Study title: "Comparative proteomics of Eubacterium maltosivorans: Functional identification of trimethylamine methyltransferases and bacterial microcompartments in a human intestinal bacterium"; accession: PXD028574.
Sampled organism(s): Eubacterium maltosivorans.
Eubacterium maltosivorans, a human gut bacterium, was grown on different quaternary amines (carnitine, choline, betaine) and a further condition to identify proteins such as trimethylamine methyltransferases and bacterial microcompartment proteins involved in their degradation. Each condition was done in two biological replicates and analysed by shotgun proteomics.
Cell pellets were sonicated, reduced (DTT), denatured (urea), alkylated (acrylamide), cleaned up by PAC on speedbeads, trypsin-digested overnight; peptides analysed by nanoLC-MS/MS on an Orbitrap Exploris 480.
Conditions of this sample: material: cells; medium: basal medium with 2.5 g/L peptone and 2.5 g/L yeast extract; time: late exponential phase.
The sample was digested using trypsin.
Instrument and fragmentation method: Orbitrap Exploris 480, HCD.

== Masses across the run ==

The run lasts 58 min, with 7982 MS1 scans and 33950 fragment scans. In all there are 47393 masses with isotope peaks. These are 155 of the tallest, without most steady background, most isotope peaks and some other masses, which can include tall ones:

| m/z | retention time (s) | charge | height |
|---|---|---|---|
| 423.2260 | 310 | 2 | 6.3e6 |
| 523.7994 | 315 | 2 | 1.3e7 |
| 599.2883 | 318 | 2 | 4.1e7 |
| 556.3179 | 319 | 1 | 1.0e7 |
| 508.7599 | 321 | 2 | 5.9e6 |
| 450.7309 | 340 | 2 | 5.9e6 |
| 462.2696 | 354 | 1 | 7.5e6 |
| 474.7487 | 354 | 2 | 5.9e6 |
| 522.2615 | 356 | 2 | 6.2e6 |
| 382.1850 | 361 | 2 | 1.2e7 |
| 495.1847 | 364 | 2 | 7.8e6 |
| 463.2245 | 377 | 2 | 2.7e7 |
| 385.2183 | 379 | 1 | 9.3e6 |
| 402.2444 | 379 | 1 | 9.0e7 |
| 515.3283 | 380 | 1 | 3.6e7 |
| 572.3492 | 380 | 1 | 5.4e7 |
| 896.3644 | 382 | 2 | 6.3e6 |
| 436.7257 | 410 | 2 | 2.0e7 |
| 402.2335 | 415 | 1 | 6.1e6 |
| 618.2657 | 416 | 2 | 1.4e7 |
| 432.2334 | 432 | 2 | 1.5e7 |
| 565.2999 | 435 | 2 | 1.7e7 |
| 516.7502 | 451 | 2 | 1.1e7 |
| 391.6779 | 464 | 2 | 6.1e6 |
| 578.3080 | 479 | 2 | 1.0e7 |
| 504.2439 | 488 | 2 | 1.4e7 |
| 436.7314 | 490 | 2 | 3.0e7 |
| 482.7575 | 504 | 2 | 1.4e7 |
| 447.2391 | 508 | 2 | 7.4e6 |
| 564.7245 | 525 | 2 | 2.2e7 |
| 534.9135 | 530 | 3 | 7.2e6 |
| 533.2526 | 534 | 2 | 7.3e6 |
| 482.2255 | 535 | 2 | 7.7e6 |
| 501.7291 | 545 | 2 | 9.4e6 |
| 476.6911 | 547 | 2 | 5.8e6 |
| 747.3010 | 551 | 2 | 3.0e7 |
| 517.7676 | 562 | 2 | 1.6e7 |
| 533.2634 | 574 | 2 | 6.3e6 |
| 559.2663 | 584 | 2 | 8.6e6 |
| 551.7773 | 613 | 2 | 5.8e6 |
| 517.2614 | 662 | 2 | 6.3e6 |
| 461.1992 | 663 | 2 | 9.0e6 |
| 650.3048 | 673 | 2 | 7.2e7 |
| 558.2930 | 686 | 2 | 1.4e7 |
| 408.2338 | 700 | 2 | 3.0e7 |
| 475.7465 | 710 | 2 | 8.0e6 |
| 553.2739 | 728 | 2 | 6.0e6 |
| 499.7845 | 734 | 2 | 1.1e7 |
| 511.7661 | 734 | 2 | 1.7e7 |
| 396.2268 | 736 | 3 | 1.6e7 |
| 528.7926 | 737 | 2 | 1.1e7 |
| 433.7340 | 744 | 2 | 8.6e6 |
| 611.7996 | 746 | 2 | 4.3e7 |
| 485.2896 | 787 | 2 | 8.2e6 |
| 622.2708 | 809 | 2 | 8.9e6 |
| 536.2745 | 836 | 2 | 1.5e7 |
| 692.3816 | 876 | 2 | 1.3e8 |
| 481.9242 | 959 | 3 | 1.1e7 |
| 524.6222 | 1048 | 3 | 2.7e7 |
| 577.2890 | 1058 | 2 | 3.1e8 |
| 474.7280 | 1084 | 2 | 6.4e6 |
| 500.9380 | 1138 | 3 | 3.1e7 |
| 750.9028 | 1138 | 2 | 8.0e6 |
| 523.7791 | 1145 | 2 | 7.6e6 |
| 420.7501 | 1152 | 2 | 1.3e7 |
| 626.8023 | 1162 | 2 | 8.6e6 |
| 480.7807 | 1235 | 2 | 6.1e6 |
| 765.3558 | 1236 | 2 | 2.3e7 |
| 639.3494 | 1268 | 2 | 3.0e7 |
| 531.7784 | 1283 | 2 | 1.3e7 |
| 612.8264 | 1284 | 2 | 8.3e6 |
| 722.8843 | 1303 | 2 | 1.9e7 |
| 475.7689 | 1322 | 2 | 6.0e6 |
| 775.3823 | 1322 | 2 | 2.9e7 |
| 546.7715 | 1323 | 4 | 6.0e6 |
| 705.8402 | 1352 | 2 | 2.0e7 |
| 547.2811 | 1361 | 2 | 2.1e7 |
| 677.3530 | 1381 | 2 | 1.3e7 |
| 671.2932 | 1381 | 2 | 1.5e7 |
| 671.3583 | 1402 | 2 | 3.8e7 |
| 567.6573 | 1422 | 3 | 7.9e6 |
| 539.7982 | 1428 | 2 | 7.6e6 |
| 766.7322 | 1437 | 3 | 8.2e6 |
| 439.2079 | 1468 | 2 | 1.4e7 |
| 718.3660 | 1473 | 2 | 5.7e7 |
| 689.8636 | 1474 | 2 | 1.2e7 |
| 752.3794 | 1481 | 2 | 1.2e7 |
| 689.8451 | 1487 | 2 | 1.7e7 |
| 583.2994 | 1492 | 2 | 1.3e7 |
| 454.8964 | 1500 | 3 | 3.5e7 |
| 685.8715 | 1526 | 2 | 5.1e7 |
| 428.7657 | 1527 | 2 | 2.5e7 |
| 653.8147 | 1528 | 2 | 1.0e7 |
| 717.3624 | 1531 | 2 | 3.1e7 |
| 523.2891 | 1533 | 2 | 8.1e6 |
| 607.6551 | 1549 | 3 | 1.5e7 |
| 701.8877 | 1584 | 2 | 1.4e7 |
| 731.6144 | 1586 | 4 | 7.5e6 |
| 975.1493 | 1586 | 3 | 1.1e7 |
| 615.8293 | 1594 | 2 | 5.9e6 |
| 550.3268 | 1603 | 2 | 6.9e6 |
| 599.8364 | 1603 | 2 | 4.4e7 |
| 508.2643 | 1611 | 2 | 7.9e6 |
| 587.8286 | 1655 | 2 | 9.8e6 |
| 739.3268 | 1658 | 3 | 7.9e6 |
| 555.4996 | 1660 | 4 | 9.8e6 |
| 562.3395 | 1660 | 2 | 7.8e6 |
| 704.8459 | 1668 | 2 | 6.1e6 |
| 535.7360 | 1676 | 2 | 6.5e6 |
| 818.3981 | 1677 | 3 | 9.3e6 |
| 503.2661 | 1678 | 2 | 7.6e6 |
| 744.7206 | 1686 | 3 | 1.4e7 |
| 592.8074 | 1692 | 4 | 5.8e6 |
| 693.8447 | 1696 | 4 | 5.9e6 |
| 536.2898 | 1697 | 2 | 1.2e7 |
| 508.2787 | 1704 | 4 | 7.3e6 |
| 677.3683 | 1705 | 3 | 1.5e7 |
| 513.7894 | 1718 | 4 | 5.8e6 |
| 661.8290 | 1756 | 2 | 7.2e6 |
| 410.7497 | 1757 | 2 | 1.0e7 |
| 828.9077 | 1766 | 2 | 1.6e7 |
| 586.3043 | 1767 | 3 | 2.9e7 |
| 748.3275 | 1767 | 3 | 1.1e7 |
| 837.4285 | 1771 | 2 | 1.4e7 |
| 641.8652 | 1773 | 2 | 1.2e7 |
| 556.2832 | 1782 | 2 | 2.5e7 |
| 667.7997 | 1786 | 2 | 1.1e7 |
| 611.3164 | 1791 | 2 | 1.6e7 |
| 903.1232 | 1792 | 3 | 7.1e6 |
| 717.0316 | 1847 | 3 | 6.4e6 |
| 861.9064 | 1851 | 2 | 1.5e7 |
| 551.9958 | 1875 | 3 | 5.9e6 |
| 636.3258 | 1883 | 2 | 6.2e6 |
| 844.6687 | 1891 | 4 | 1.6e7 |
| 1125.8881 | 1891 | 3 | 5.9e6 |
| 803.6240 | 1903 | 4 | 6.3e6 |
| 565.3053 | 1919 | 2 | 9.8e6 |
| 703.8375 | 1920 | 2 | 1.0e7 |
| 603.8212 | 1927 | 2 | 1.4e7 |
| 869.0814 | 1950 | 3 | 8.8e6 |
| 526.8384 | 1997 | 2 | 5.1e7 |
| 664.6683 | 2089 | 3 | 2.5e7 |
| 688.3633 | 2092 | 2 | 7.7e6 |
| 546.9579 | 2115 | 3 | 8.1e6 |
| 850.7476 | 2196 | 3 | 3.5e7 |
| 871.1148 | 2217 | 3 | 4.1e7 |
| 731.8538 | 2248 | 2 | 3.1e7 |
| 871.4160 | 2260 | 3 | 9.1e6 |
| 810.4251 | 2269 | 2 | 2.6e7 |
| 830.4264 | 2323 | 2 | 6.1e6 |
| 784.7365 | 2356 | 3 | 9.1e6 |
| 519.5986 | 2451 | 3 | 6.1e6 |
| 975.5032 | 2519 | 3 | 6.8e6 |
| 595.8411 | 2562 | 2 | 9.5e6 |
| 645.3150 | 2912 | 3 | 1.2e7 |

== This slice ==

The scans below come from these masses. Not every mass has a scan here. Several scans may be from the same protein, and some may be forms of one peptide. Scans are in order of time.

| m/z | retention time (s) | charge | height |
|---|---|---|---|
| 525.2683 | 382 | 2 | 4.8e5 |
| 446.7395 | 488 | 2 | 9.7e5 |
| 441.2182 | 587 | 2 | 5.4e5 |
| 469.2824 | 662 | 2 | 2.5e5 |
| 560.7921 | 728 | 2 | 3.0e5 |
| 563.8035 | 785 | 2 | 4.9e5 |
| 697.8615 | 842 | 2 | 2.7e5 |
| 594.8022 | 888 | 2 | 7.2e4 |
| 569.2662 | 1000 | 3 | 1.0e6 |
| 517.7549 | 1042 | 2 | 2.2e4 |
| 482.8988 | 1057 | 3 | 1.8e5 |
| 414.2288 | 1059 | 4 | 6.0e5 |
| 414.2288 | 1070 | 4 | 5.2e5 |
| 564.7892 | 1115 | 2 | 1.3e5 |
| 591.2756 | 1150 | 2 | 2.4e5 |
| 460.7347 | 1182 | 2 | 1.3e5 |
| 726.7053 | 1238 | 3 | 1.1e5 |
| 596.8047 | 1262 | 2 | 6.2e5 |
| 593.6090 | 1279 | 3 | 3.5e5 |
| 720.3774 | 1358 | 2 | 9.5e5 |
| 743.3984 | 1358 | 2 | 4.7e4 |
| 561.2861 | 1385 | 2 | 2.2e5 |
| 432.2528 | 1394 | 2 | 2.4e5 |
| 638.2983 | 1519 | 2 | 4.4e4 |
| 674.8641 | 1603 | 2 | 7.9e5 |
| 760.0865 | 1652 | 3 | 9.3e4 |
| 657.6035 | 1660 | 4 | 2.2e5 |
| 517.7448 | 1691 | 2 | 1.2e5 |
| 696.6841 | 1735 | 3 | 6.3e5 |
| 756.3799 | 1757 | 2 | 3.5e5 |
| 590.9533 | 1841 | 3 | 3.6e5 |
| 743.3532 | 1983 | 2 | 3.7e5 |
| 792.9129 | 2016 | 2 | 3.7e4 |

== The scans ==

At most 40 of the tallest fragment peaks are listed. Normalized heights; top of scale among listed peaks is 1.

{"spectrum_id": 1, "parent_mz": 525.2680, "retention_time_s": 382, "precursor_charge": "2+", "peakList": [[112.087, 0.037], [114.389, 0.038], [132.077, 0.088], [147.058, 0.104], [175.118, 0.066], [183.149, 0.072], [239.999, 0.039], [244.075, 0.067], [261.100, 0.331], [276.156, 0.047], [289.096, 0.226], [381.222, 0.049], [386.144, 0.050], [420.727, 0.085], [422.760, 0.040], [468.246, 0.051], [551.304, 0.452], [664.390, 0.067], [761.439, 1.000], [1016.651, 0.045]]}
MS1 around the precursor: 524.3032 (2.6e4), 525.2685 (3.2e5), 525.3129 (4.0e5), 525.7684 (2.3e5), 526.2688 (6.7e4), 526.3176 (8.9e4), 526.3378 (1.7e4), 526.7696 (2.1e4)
Labelled peaks:
- y1, 175.118
- y5, 551.304
- y5(2+), 276.156
- y6, 664.390
- y7, 761.439
- y7(2+), 381.222
- y8(2+), 468.246
- b2, 289.096
- b3, 386.144
- a2, 261.100
- imm(R-NH3), 112.087
First choice: NC(pam)PLPAHAR
Certainty: fairly high
Could also be: none in contention
Source protein: Indolepyruvate oxidoreductase subunit IorA (iorA, A0A4P9C6R8)

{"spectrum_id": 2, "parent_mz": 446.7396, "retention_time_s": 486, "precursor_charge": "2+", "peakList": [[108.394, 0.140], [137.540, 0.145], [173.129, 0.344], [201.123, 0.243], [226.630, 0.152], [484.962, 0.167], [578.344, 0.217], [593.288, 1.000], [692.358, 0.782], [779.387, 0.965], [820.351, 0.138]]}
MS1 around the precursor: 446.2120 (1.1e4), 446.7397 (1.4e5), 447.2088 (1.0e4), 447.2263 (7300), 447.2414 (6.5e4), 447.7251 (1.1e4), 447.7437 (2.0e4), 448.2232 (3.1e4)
Labelled peaks:
- y5, 593.288
- y6, 692.358
- y7, 779.387
- b2, 201.123
- a2, 173.129
First choice: LSVSETTR
Certainty: fairly high
Could also be: none in contention
Source protein: Guanylate kinase (gmk, A0A4P9C6J6)

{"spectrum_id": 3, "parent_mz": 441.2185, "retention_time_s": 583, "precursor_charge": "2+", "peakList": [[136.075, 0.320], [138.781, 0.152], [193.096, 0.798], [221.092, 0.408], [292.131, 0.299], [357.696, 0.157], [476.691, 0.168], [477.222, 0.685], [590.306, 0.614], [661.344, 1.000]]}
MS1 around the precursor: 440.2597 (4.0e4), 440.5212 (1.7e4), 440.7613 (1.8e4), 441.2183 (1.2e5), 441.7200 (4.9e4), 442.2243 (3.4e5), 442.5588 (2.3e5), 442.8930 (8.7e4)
Labelled peaks:
- y3, 477.222
- y4, 590.306
- y5, 661.344
- b2, 221.092
- b3, 292.131
- a2, 193.096
- imm(Y), 136.075
First choice: GYAIQC(pam)R
Certainty: medium
Could also be: none in contention
Source protein: Pyruvate carboxylase (CPZ25_016565, A0A4V1GMD1), if the peptide is right

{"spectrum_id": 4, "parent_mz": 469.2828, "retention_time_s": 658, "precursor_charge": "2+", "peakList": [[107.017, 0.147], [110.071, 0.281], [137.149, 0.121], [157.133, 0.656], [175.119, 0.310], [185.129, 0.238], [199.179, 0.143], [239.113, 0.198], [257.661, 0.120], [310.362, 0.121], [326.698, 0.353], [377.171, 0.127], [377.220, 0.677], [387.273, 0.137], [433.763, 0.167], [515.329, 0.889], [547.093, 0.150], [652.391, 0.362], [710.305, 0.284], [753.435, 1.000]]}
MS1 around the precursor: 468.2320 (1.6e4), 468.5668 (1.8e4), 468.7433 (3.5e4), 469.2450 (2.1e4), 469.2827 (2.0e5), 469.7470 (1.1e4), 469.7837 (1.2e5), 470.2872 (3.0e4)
Labelled peaks:
- y1, 175.119
- y3, 387.273
- y4, 515.329
- y5, 652.391
- y5(2+), 326.698
- y6, 753.435
- y6(2+), 377.220
- y7(2+), 433.763
- b2, 185.129
- a2, 157.133
- internal-TH, 239.113
- imm(H), 110.071
First choice: ALTHQLVR
Certainty: high
Could also be: none in contention
Source protein: Flavin-dependent thymidylate synthase (thyX, A0A4P9C6U2)

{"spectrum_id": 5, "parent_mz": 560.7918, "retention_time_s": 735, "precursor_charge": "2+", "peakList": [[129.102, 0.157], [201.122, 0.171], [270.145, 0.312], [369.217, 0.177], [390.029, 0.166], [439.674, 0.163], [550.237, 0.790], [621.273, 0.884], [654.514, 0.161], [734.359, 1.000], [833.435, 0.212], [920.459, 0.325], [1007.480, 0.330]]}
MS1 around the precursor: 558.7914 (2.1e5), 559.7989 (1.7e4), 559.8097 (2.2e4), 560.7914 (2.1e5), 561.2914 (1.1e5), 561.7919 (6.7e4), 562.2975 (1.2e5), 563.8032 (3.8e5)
Labelled peaks:
- y6, 550.237
- y7, 621.273
- y8, 734.359
- y9, 833.435
- y10, 920.459
- y11, 1007.480
- b2, 201.122
- b3-H2O, 270.145
- b4-H2O, 369.217
First choice: ISSVLAGGSCRA
Certainty: high
Could also be: none in contention
Source protein: Keratin, type I cytoskeletal 14 (KRT14, P02533, Homo sapiens) (or a close relative), a common contaminant

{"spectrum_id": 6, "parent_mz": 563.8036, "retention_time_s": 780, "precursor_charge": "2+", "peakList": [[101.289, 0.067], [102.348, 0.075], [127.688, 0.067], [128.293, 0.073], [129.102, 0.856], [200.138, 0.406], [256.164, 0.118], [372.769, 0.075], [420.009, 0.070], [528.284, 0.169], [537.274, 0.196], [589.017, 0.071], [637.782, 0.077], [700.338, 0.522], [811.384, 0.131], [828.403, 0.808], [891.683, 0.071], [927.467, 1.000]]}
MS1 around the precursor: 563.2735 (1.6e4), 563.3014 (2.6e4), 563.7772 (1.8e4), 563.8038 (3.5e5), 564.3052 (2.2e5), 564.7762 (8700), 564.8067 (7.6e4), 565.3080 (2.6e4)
Labelled peaks:
- y5, 537.274
- y6, 700.338
- y7, 828.403
- y8, 927.467
- y9(2+), 528.284
- b2, 200.138
First choice: AKVQYFGTGR
Certainty: high
Could also be: none in contention
Source protein: Small ribosomal subunit protein uS9 (rpsI, A0A4P9CA95)

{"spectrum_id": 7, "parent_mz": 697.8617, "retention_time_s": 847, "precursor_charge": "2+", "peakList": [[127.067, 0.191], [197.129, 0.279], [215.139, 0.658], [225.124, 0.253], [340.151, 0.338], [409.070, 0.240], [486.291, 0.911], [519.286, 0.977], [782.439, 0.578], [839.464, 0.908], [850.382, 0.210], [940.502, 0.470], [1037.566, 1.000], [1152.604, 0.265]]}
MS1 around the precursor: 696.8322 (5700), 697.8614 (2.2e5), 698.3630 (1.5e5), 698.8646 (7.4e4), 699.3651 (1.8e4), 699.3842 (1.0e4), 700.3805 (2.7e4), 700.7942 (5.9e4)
Labelled peaks:
- y4, 486.291
- y7, 782.439
- y8, 839.464
- y9, 940.502
- y10, 1037.566
- y10(2+), 519.286
- y11, 1152.604
- b2-H2O, 225.124
- b3-H2O, 340.151
- a2, 215.139
First choice: ELDPTGPAQPIEK
Certainty: high
Could also be: none in contention
Source protein: CO-methylating acetyl-CoA synthase (cdhC, A0A4P9CC37)

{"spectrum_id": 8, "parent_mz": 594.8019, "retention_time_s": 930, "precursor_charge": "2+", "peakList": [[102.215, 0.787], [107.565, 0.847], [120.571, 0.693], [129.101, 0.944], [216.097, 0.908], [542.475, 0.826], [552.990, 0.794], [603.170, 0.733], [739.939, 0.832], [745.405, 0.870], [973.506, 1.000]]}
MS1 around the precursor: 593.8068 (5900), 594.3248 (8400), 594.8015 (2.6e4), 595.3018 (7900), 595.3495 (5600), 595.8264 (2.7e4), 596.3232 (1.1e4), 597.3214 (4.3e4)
Labelled peaks:
- y7, 745.405
- y9, 973.506
- b2, 216.097
- y1-H2O, 129.101
First choice: SQVESFGLGHK
Certainty: low
Could also be: none in contention
Source protein: Pyruvate carboxylase (CPZ25_016565, A0A4V1GMD1), if the peptide is right

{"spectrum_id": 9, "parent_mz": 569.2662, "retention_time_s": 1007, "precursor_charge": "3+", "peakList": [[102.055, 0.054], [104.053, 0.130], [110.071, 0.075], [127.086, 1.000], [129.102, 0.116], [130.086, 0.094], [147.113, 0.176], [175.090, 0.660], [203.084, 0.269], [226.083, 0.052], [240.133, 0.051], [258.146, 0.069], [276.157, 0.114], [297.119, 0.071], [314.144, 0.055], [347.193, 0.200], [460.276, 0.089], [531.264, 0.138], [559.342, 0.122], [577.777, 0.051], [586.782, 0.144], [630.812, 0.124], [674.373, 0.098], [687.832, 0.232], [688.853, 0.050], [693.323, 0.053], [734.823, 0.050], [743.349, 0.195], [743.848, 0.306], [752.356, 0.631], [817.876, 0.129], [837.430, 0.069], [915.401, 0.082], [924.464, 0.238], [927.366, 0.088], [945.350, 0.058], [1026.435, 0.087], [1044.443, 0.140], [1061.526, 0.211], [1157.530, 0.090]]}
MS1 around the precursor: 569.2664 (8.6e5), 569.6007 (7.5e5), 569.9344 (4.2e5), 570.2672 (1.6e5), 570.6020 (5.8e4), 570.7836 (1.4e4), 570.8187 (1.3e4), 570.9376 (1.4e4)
Labelled peaks:
- y1, 147.113
- y2, 276.157
- y3, 347.193
- y4, 460.276
- y5, 559.342
- y6, 674.373
- y7, 837.430
- y8, 924.464
- y9, 1061.526
- y9(2+), 531.264
- y11(2+), 630.812
- y12(2+), 687.832
- y13(2+), 752.356
- y14(2+), 817.876
- b2, 203.084
- y1-H2O, 129.102
- y1-NH3, 130.086
- y2-H2O, 258.146
- y10-NH3(2+), 586.782
- y13-H2O(2+), 743.349
- y13-NH3(2+), 743.848
- a2, 175.090
- internal-NAQ, 314.144
- imm(E), 102.055
- imm(M), 104.053
- imm(H), 110.071
First choice: AMENAQHSYDVIAEK
Certainty: high
Could also be: none in contention
Source protein: Flavin-dependent thymidylate synthase (thyX, A0A4P9C6U2)

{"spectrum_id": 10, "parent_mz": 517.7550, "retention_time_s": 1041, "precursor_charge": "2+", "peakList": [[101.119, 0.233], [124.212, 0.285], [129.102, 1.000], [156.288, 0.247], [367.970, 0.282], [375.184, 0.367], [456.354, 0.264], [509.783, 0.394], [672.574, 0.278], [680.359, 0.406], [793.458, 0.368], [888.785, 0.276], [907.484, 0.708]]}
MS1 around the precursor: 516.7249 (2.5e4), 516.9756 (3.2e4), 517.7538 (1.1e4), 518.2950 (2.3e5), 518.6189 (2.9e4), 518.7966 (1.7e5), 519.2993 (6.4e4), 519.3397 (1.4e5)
Labelled peaks:
- y4, 375.184
First choice: KRNM(ox)NEIGG
Certainty: low
Could also be: none in contention
Source protein: GTP 3',8-cyclase (moaA, A0A4P9C3M2), if the peptide is right

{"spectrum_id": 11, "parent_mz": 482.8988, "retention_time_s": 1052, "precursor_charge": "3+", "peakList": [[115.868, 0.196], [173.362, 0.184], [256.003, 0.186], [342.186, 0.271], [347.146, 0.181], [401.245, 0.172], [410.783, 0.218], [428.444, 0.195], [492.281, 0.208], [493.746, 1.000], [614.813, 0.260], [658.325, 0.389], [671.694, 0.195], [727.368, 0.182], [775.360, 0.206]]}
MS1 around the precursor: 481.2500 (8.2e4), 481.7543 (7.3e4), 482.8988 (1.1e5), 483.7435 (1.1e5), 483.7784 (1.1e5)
Labelled peaks:
- y8(2+), 493.746
- y10(2+), 614.813
- y11(2+), 658.325
First choice: MSLEPMNPSERR
Certainty: fairly high
Could also be: none in contention
Source protein: RNA-binding protein KhpB (khpB, A0A4P9C9I8)

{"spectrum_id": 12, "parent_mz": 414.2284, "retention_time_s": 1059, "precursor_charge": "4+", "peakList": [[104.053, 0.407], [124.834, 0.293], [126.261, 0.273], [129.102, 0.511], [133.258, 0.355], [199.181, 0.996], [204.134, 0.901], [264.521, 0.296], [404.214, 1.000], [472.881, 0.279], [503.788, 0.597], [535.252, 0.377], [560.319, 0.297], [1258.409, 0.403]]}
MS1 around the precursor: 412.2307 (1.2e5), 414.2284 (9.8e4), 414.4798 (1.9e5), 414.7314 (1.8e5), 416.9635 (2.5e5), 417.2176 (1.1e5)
Labelled peaks:
- y2, 204.134
- y4, 404.214
- y5, 535.252
- b8(2+), 503.788
- y1-H2O, 129.102
- a2, 199.181
- imm(M), 104.053
First choice: LIEKHKQELMAEGK
Certainty: fairly high
Could also be: none in contention
Source protein: Flavin-dependent thymidylate synthase (thyX, A0A4P9C6U2)

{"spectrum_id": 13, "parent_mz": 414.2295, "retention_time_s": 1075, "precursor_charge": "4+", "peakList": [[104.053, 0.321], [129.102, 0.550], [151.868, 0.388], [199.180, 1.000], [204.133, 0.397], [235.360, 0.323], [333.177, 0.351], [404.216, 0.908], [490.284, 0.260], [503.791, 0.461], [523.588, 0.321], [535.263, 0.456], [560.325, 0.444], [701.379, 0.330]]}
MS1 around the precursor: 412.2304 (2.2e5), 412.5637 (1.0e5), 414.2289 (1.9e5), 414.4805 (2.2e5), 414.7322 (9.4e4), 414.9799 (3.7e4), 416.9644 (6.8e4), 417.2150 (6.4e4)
The same precursor as scan 12 and at about the same time. Shared peaks include scan 12's b8(2+), y2, y4 and y5.
Labelled peaks:
- y2, 204.133
- y3, 333.177
- y4, 404.216
- y5, 535.263
- b8(2+), 503.791
- b9(2+), 560.325
- y1-H2O, 129.102
- a2, 199.180
- imm(M), 104.053
First choice: LIEKHKQELMAEGK
Certainty: fairly high
Could also be: none in contention
Source protein: Flavin-dependent thymidylate synthase (thyX, A0A4P9C6U2)

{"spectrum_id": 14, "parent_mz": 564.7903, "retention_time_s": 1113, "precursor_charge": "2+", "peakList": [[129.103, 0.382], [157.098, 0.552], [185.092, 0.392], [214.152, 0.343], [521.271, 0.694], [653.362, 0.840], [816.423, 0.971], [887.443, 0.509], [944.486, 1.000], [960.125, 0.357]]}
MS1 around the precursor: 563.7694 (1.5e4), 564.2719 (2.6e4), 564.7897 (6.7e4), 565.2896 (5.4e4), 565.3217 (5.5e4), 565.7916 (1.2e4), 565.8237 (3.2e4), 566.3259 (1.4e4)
Labelled peaks:
- y5, 653.362
- y6, 816.423
- y8, 944.486
- y9(2+), 521.271
- b2, 185.092
- a2, 157.098
First choice: SPGAYYTLTR
Certainty: fairly high
Could also be: none in contention
Source protein: DNA-directed RNA polymerase subunit beta (rpoB, A0A4P9C8F8)

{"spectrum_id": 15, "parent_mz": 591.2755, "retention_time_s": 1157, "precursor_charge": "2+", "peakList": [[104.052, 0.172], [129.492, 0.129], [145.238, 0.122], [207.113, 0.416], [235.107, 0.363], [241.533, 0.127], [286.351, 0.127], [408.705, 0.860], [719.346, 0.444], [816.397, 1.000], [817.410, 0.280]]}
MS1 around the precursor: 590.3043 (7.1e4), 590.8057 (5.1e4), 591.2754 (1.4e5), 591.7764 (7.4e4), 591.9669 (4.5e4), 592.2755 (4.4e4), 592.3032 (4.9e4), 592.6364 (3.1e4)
Labelled peaks:
- y6, 719.346
- y7, 816.397
- y7(2+), 408.705
- b2, 235.107
- a2, 207.113
- imm(M), 104.052
First choice: SFMPPTQSMR
Certainty: fairly high
Could also be: none in contention
Source protein: Amidophosphoribosyltransferase (CPZ25_004820, A0A2A5TA39)

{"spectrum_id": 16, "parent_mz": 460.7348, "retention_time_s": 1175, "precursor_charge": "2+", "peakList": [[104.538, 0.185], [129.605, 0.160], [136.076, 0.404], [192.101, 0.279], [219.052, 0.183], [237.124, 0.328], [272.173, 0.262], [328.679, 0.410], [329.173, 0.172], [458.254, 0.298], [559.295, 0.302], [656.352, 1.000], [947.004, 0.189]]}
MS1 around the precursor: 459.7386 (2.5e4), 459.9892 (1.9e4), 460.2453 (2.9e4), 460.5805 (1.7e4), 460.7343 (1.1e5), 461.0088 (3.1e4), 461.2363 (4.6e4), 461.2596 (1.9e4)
Labelled peaks:
- y2, 272.173
- y3, 458.254
- y4, 559.295
- y5, 656.352
- y5(2+), 328.679
- a2, 237.124
- imm(Y), 136.076
First choice: YTPTWPR
Certainty: high
Could also be: none in contention
Source protein: Amidophosphoribosyltransferase (CPZ25_004820, A0A2A5TA39)

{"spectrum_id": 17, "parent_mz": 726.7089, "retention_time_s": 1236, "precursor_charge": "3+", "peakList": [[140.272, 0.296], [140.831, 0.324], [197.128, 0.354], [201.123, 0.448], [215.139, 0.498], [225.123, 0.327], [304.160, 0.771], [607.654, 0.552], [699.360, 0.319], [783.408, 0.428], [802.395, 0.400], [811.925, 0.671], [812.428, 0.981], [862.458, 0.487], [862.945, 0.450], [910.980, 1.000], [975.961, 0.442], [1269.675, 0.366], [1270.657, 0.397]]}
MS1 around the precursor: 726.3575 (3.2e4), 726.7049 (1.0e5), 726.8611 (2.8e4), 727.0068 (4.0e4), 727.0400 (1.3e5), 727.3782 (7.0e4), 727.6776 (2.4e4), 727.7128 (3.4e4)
Labelled peaks:
- y2, 304.160
- y7, 802.395
- y11, 1269.675
- y12(2+), 699.360
- y14(2+), 783.408
- y15(2+), 811.925
- y16(2+), 862.458
- y17(2+), 910.980
- y17(3+), 607.654
- b2-H2O, 225.123
- a2, 215.139
- y15(2+) iso1, 812.428
First choice: ELDPTGPAQPIEKNGVIDER
Certainty: fairly high
Could also be: none in contention
Source protein: CO-methylating acetyl-CoA synthase (cdhC, A0A4P9CC37)

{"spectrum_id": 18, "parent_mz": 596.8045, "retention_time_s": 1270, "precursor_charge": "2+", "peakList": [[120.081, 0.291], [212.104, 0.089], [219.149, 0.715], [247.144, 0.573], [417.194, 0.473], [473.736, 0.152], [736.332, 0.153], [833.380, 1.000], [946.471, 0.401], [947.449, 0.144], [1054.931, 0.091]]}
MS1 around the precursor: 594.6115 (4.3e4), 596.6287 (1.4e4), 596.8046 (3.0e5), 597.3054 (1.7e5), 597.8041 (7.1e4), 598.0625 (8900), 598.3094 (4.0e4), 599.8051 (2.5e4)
Labelled peaks:
- y6, 736.332
- y7, 833.380
- y7(2+), 417.194
- y8, 946.471
- y8(2+), 473.736
- b2, 247.144
- a2, 219.149
- internal-PN, 212.104
- imm(F), 120.081
First choice: FVLPNAC(pam)ETK
Certainty: very low
Could also be: none in contention
Source protein: Flavin-dependent thymidylate synthase (thyX, A0A4P9C6U2), if the peptide is right

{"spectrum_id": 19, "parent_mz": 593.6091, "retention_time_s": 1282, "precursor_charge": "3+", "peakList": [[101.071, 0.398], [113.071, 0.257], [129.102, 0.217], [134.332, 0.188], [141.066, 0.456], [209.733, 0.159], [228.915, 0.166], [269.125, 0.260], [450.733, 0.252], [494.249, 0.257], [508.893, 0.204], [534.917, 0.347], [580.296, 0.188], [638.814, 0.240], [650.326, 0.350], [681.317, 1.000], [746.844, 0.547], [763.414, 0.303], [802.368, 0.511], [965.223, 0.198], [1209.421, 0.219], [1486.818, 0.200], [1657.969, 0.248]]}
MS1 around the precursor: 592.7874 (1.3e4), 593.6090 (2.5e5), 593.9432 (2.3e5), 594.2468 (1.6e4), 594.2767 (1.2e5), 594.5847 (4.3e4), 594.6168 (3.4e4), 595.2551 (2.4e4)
Labelled peaks:
- y6, 650.326
- y7, 763.414
- y8(2+), 450.733
- y9(2+), 494.249
- y11(2+), 580.296
- y13(2+), 681.317
- y14(2+), 746.844
- y1-H2O, 129.102
- y15-NH3(2+), 802.368
- b2-H2O, 141.066
- b3-H2O, 269.125
- imm(Q), 101.071
First choice: GTQMSDTASHLFNNGAK
Certainty: fairly high
Could also be: none in contention
Source protein: Amidophosphoribosyltransferase (CPZ25_004820, A0A2A5TA39)

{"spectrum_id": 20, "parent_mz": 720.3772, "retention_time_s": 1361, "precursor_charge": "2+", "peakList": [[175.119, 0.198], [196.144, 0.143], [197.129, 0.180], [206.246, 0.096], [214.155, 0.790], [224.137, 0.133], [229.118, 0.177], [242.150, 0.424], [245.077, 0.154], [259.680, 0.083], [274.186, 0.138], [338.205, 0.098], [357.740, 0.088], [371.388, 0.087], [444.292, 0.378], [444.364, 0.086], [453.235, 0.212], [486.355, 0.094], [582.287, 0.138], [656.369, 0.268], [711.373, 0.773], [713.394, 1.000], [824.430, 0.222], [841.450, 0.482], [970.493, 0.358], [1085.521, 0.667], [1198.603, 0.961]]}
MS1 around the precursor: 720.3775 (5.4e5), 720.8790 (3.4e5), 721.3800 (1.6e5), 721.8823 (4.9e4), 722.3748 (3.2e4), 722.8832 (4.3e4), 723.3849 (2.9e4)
Labelled peaks:
- y1, 175.119
- y2, 274.186
- y4, 444.292
- y6, 656.369
- y7, 713.394
- y8, 841.450
- y9, 970.493
- y10, 1085.521
- y11, 1198.603
- b2, 242.150
- y8-NH3, 824.430
- b2-H2O, 224.137
- b3-NH3, 338.205
- b4-NH3, 453.235
- a2, 214.155
- precursor-H2O(2+), 711.373
- internal-LD, 229.118
- internal-DE, 245.077
First choice: QILDEQGPDGLVR
Certainty: high
Could also be: none in contention
Source protein: Pyruvate carboxylase (CPZ25_016565, A0A4V1GMD1)

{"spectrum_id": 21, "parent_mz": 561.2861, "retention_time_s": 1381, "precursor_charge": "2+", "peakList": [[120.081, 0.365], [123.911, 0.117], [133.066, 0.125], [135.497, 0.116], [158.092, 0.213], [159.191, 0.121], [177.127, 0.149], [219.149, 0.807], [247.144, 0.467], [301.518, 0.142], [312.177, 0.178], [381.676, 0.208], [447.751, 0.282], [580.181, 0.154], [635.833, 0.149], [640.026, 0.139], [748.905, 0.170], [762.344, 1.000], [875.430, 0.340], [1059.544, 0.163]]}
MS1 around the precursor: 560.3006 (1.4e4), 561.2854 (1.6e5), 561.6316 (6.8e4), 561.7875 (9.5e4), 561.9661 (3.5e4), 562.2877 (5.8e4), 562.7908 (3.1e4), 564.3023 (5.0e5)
Labelled peaks:
- y7, 762.344
- y7(2+), 381.676
- y8, 875.430
- b2, 247.144
- a2, 219.149
- imm(F), 120.081
First choice: FVLPNACETK
Certainty: low
Could also be: none in contention
Source protein: Flavin-dependent thymidylate synthase (thyX, A0A4P9C6U2), if the peptide is right

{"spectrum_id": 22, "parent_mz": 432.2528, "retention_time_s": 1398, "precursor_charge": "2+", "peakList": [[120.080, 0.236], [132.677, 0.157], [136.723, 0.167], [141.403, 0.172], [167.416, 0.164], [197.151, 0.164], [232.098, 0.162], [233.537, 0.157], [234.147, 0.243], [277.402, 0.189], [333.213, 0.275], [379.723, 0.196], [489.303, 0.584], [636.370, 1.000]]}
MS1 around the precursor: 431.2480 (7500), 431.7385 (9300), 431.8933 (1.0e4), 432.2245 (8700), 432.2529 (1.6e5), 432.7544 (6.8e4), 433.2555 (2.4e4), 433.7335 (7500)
Labelled peaks:
- y2, 234.147
- y3, 333.213
- y5, 489.303
- y6, 636.370
- imm(F), 120.080
First choice: GGIFGVVSK
Certainty: high
Could also be: none in contention
Source protein: Amidophosphoribosyltransferase (CPZ25_004820, A0A2A5TA39)

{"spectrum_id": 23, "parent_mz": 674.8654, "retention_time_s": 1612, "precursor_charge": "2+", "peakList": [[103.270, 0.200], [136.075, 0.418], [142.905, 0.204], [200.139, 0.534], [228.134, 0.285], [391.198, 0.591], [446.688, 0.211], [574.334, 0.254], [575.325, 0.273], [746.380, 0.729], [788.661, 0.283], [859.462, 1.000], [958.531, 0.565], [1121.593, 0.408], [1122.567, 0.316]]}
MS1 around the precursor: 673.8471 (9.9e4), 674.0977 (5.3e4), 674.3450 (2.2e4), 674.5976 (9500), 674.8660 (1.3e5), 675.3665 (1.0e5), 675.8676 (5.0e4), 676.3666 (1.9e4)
Labelled peaks:
- y6, 574.334
- y8, 746.380
- y9, 859.462
- y10, 958.531
- y11, 1121.593
- b2, 228.134
- b3, 391.198
- a2, 200.139
- imm(Y), 136.075
First choice: NLYVLGDGAGITR
Certainty: fairly high
Could also be: none in contention
Source protein: FAD-dependent oxidoreductase (CPZ25_013115, A0A4P9C9P2)

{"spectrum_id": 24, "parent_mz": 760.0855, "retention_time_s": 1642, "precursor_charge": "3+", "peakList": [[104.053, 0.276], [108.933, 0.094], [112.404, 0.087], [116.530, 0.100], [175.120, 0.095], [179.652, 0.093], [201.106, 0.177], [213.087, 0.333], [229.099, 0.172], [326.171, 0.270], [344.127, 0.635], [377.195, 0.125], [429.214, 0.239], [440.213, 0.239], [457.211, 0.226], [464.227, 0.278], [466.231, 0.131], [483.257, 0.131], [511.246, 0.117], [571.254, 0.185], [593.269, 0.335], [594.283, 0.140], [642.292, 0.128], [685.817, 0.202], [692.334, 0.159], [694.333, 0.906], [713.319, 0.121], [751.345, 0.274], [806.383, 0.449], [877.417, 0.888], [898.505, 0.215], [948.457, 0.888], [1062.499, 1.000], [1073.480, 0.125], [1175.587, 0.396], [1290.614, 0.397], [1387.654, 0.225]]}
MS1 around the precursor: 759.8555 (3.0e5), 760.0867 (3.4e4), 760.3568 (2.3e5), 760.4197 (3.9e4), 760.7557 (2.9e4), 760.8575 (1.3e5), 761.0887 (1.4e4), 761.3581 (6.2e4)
Labelled peaks: none
First choice: not identified
Several fragments fit a peptide of similar m/z: MPDLNAANVESAMR, 2+, precursor 759.86. Ions: y1 175.120, b2 229.099, b3 344.127, y3 377.195, b4 457.211, y4 464.227, b5 571.254, y5 593.269, b6 642.292, y7 806.383, y8 877.417, y9 948.457, y10 1062.499, y11 1175.587, y12 1290.614

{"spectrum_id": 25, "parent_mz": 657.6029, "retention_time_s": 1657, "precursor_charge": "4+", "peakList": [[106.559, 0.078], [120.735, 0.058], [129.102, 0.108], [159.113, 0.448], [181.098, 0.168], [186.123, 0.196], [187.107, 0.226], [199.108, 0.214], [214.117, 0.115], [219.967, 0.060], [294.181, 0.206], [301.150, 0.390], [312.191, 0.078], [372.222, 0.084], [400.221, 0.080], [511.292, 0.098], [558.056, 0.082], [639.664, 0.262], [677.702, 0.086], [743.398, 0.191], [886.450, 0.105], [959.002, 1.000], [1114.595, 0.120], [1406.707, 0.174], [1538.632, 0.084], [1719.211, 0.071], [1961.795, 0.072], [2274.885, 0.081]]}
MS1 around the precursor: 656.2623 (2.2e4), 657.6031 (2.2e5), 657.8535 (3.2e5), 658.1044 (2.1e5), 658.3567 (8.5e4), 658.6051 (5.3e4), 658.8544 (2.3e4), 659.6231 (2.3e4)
Labelled peaks:
- y13, 1406.707
- y18(2+), 959.002
- y18(3+), 639.664
- y21(2+), 1114.595
- y21(3+), 743.398
- b2, 187.107
- b3, 301.150
- b4, 400.221
- y1-H2O, 129.102
- a2, 159.113
- a4, 372.222
- internal-PT-H2O, 181.098
- internal-VN-CO, 186.123
- internal-PT, 199.108
- internal-VN, 214.117
- internal-PTI-H2O, 294.181
- internal-PTI, 312.191
First choice: SVNVPTIPGVEKPITSDKEAAEFAK
Certainty: low
Could also be: none in contention
Source protein: Pyruvate carboxylase (CPZ25_016565, A0A4V1GMD1), if the peptide is right

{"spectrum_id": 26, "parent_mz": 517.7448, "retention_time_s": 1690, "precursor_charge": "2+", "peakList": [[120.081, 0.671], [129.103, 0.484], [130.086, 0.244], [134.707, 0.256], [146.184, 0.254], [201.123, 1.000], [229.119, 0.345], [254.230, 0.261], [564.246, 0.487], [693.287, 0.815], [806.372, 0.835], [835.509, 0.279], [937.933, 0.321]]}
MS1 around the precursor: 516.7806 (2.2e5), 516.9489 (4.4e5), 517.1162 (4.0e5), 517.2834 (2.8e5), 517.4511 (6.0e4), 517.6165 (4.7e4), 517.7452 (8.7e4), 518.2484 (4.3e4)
Labelled peaks:
- y4, 564.246
- y5, 693.287
- y6, 806.372
- b2, 229.119
- a2, 201.123
First choice: DLLEEMER
Certainty: fairly high
Could also be: none in contention
Source protein: Glycerol kinase (glpK, A0A4P9CCW8)

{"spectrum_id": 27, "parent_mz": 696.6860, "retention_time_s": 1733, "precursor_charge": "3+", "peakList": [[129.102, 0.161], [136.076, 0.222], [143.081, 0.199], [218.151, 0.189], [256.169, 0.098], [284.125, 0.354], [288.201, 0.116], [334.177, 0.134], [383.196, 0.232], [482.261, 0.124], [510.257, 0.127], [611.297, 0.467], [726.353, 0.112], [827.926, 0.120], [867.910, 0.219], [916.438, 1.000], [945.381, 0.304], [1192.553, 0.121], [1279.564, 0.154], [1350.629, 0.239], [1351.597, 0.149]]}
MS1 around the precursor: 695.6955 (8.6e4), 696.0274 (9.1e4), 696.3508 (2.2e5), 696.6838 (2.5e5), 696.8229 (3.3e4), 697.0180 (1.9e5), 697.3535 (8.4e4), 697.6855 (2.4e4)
Labelled peaks:
- y2, 218.151
- y4, 510.257
- y9, 1192.553
- y10, 1279.564
- y11, 1350.629
- y15(2+), 867.910
- y16(2+), 916.438
- y16(3+), 611.297
- b2, 143.081
- b3, 256.169
- y1-H2O, 129.102
- internal-PGE, 284.125
- internal-PGEV, 383.196
- internal-PGEVV, 482.261
- imm(Y), 136.076
First choice: AAIPGEVVASKEFYDYEAK as its M+1 isotope
Certainty: fairly high
Could also be: none in contention
Source protein: D-alanine--D-alanine ligase (ddl, A0A4P9CAF5)

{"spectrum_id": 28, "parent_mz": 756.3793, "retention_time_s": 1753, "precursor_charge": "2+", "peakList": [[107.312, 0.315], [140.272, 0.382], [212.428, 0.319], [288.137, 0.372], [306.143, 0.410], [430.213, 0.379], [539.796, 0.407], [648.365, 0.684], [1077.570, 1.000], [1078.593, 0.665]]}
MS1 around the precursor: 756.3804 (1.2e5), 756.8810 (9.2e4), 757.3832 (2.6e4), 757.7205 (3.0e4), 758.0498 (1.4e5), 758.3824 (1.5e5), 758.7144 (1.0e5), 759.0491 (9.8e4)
Labelled peaks:
- y6, 648.365
- y10, 1077.570
- b3, 306.143
- b3-H2O, 288.137
First choice: GFTEPFNAPIAYGK
Certainty: low
Could also be: none in contention
Source protein: FAD-dependent oxidoreductase (CPZ25_013115, A0A4P9C9P2), if the peptide is right

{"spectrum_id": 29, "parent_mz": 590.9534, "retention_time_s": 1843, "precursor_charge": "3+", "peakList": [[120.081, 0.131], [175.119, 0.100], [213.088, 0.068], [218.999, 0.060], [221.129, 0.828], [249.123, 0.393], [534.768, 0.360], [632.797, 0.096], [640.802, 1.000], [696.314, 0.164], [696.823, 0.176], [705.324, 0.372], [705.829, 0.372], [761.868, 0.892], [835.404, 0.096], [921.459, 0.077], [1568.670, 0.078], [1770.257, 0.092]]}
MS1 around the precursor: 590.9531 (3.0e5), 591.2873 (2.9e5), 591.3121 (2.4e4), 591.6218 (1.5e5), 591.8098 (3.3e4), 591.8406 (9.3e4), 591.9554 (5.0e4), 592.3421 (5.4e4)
Labelled peaks:
- y1, 175.119
- y7, 921.459
- y8(2+), 534.768
- y10(2+), 640.802
- y11(2+), 705.324
- y12(2+), 761.868
- y13(2+), 835.404
- b2, 249.123
- y11-H2O(2+), 696.314
- y11-NH3(2+), 696.823
- a2, 221.129
- internal-PD, 213.088
- imm(F), 120.081
- y11(2+) iso1, 705.829
First choice: TFIEPDFAEFNRER
Certainty: high
Could also be: none in contention
Source protein: 2,3-bisphosphoglycerate-independent phosphoglycerate mutase (gpmI, A0A4P9CB31)

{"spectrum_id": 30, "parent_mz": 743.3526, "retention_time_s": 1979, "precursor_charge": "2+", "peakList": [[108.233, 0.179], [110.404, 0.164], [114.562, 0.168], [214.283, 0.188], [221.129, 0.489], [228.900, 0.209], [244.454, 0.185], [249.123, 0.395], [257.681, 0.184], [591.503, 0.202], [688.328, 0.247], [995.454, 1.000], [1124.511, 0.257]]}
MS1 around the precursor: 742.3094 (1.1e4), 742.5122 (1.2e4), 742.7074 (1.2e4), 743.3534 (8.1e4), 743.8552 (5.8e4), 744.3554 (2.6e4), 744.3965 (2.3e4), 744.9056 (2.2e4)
Labelled peaks:
- y8, 995.454
- y9, 1124.511
- b2, 249.123
- a2, 221.129
First choice: TFIEPDFAEFNR
Certainty: fairly high
Could also be: none in contention
Source protein: 2,3-bisphosphoglycerate-independent phosphoglycerate mutase (gpmI, A0A4P9CB31)

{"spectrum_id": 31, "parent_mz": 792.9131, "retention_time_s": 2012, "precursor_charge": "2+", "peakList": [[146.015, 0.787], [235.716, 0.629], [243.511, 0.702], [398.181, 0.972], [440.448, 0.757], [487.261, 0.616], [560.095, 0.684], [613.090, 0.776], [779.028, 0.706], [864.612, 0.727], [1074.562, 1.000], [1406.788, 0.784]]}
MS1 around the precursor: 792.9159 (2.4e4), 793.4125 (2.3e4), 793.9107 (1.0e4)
Labelled peaks:
- y4, 487.261
- y9, 1074.562
- b3, 398.181
First choice: NPWIPVIYDSPQR
Certainty: fairly high
Could also be: none in contention
Source protein: Uma2 family endonuclease (CPZ25_018250, A0A4P9CE39)

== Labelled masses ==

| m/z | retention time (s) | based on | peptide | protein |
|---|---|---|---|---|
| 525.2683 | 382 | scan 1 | NC(pam)PLPAHAR | iorA |
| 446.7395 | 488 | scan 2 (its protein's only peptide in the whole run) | LSVSETTR | gmk (rests on one peptide) |
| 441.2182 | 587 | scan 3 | GYAIQC(pam)R (uncertain) | Pyruvate carboxylase (A0A4V1GMD1), if the peptide is right |
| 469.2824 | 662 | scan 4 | ALTHQLVR | thyX |
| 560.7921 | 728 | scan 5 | ISSVLAGGSCRA | KRT14 of Homo sapiens (or a close relative), a contaminant |
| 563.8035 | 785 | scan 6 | AKVQYFGTGR | rpsI |
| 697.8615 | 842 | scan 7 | ELDPTGPAQPIEK | cdhC |
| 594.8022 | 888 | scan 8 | SQVESFGLGHK (uncertain) | Pyruvate carboxylase (A0A4V1GMD1), if the peptide is right |
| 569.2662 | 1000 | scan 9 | AMENAQHSYDVIAEK | thyX |
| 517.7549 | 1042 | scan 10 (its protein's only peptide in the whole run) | KRNM(ox)NEIGG (uncertain) | moaA, if the peptide is right (rests on one peptide) |
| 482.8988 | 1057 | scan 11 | MSLEPMNPSERR | khpB |
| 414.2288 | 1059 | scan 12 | LIEKHKQELMAEGK | thyX |
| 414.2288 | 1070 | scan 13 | LIEKHKQELMAEGK | thyX |
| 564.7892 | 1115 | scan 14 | SPGAYYTLTR | rpoB |
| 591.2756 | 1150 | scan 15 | SFMPPTQSMR | Amidophosphoribosyltransferase (A0A2A5TA39) |
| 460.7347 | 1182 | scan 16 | YTPTWPR | Amidophosphoribosyltransferase (A0A2A5TA39) |
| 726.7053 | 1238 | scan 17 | ELDPTGPAQPIEKNGVIDER | cdhC |
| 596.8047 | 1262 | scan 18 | FVLPNAC(pam)ETK (only a guess) | thyX, if the peptide is right |
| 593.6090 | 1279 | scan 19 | GTQMSDTASHLFNNGAK | Amidophosphoribosyltransferase (A0A2A5TA39) |
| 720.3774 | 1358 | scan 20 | QILDEQGPDGLVR | Pyruvate carboxylase (A0A4V1GMD1) |
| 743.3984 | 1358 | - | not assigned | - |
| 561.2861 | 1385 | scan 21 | FVLPNACETK (uncertain) | thyX, if the peptide is right |
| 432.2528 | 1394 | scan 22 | GGIFGVVSK | Amidophosphoribosyltransferase (A0A2A5TA39) |
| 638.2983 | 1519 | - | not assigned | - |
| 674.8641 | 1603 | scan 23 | NLYVLGDGAGITR | FAD-dependent oxidoreductase (A0A4P9C9P2) |
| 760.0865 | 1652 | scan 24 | not assigned | - |
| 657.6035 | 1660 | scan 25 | SVNVPTIPGVEKPITSDKEAAEFAK (uncertain) | Pyruvate carboxylase (A0A4V1GMD1), if the peptide is right |
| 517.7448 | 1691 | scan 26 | DLLEEMER | glpK |
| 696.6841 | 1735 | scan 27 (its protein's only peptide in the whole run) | AAIPGEVVASKEFYDYEAK as its M+1 isotope | ddl (rests on one peptide) |
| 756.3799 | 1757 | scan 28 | GFTEPFNAPIAYGK (uncertain) | FAD-dependent oxidoreductase (A0A4P9C9P2), if the peptide is right |
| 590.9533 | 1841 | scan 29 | TFIEPDFAEFNRER | gpmI |
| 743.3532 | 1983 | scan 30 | TFIEPDFAEFNR | gpmI |
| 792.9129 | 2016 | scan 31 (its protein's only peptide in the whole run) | NPWIPVIYDSPQR | Uma2 family endonuclease (A0A4P9CE39) (rests on one peptide) |

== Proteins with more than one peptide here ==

- Scans 4, 9, 12 and 13: 3 peptides of Flavin-dependent thymidylate synthase (thyX, A0A4P9C6U2). These scans cover residues 76-83 and 123-151 of its 256 residues. Scans 18 and 21 may belong here too.
- Scans 7 and 17: 2 peptides of CO-methylating acetyl-CoA synthase (cdhC, A0A4P9CC37). These scans cover residues 527-546 of its 715 residues.
- Scans 15, 16, 19 and 22: 4 peptides of Amidophosphoribosyltransferase (CPZ25_004820, A0A2A5TA39). These scans cover residues 2-10, 305-321 and 351-367 of its 469 residues.
- Scans 29 and 30: 2 peptides of 2,3-bisphosphoglycerate-independent phosphoglycerate mutase (gpmI, A0A4P9CB31). These scans cover residues 268-281 of its 510 residues.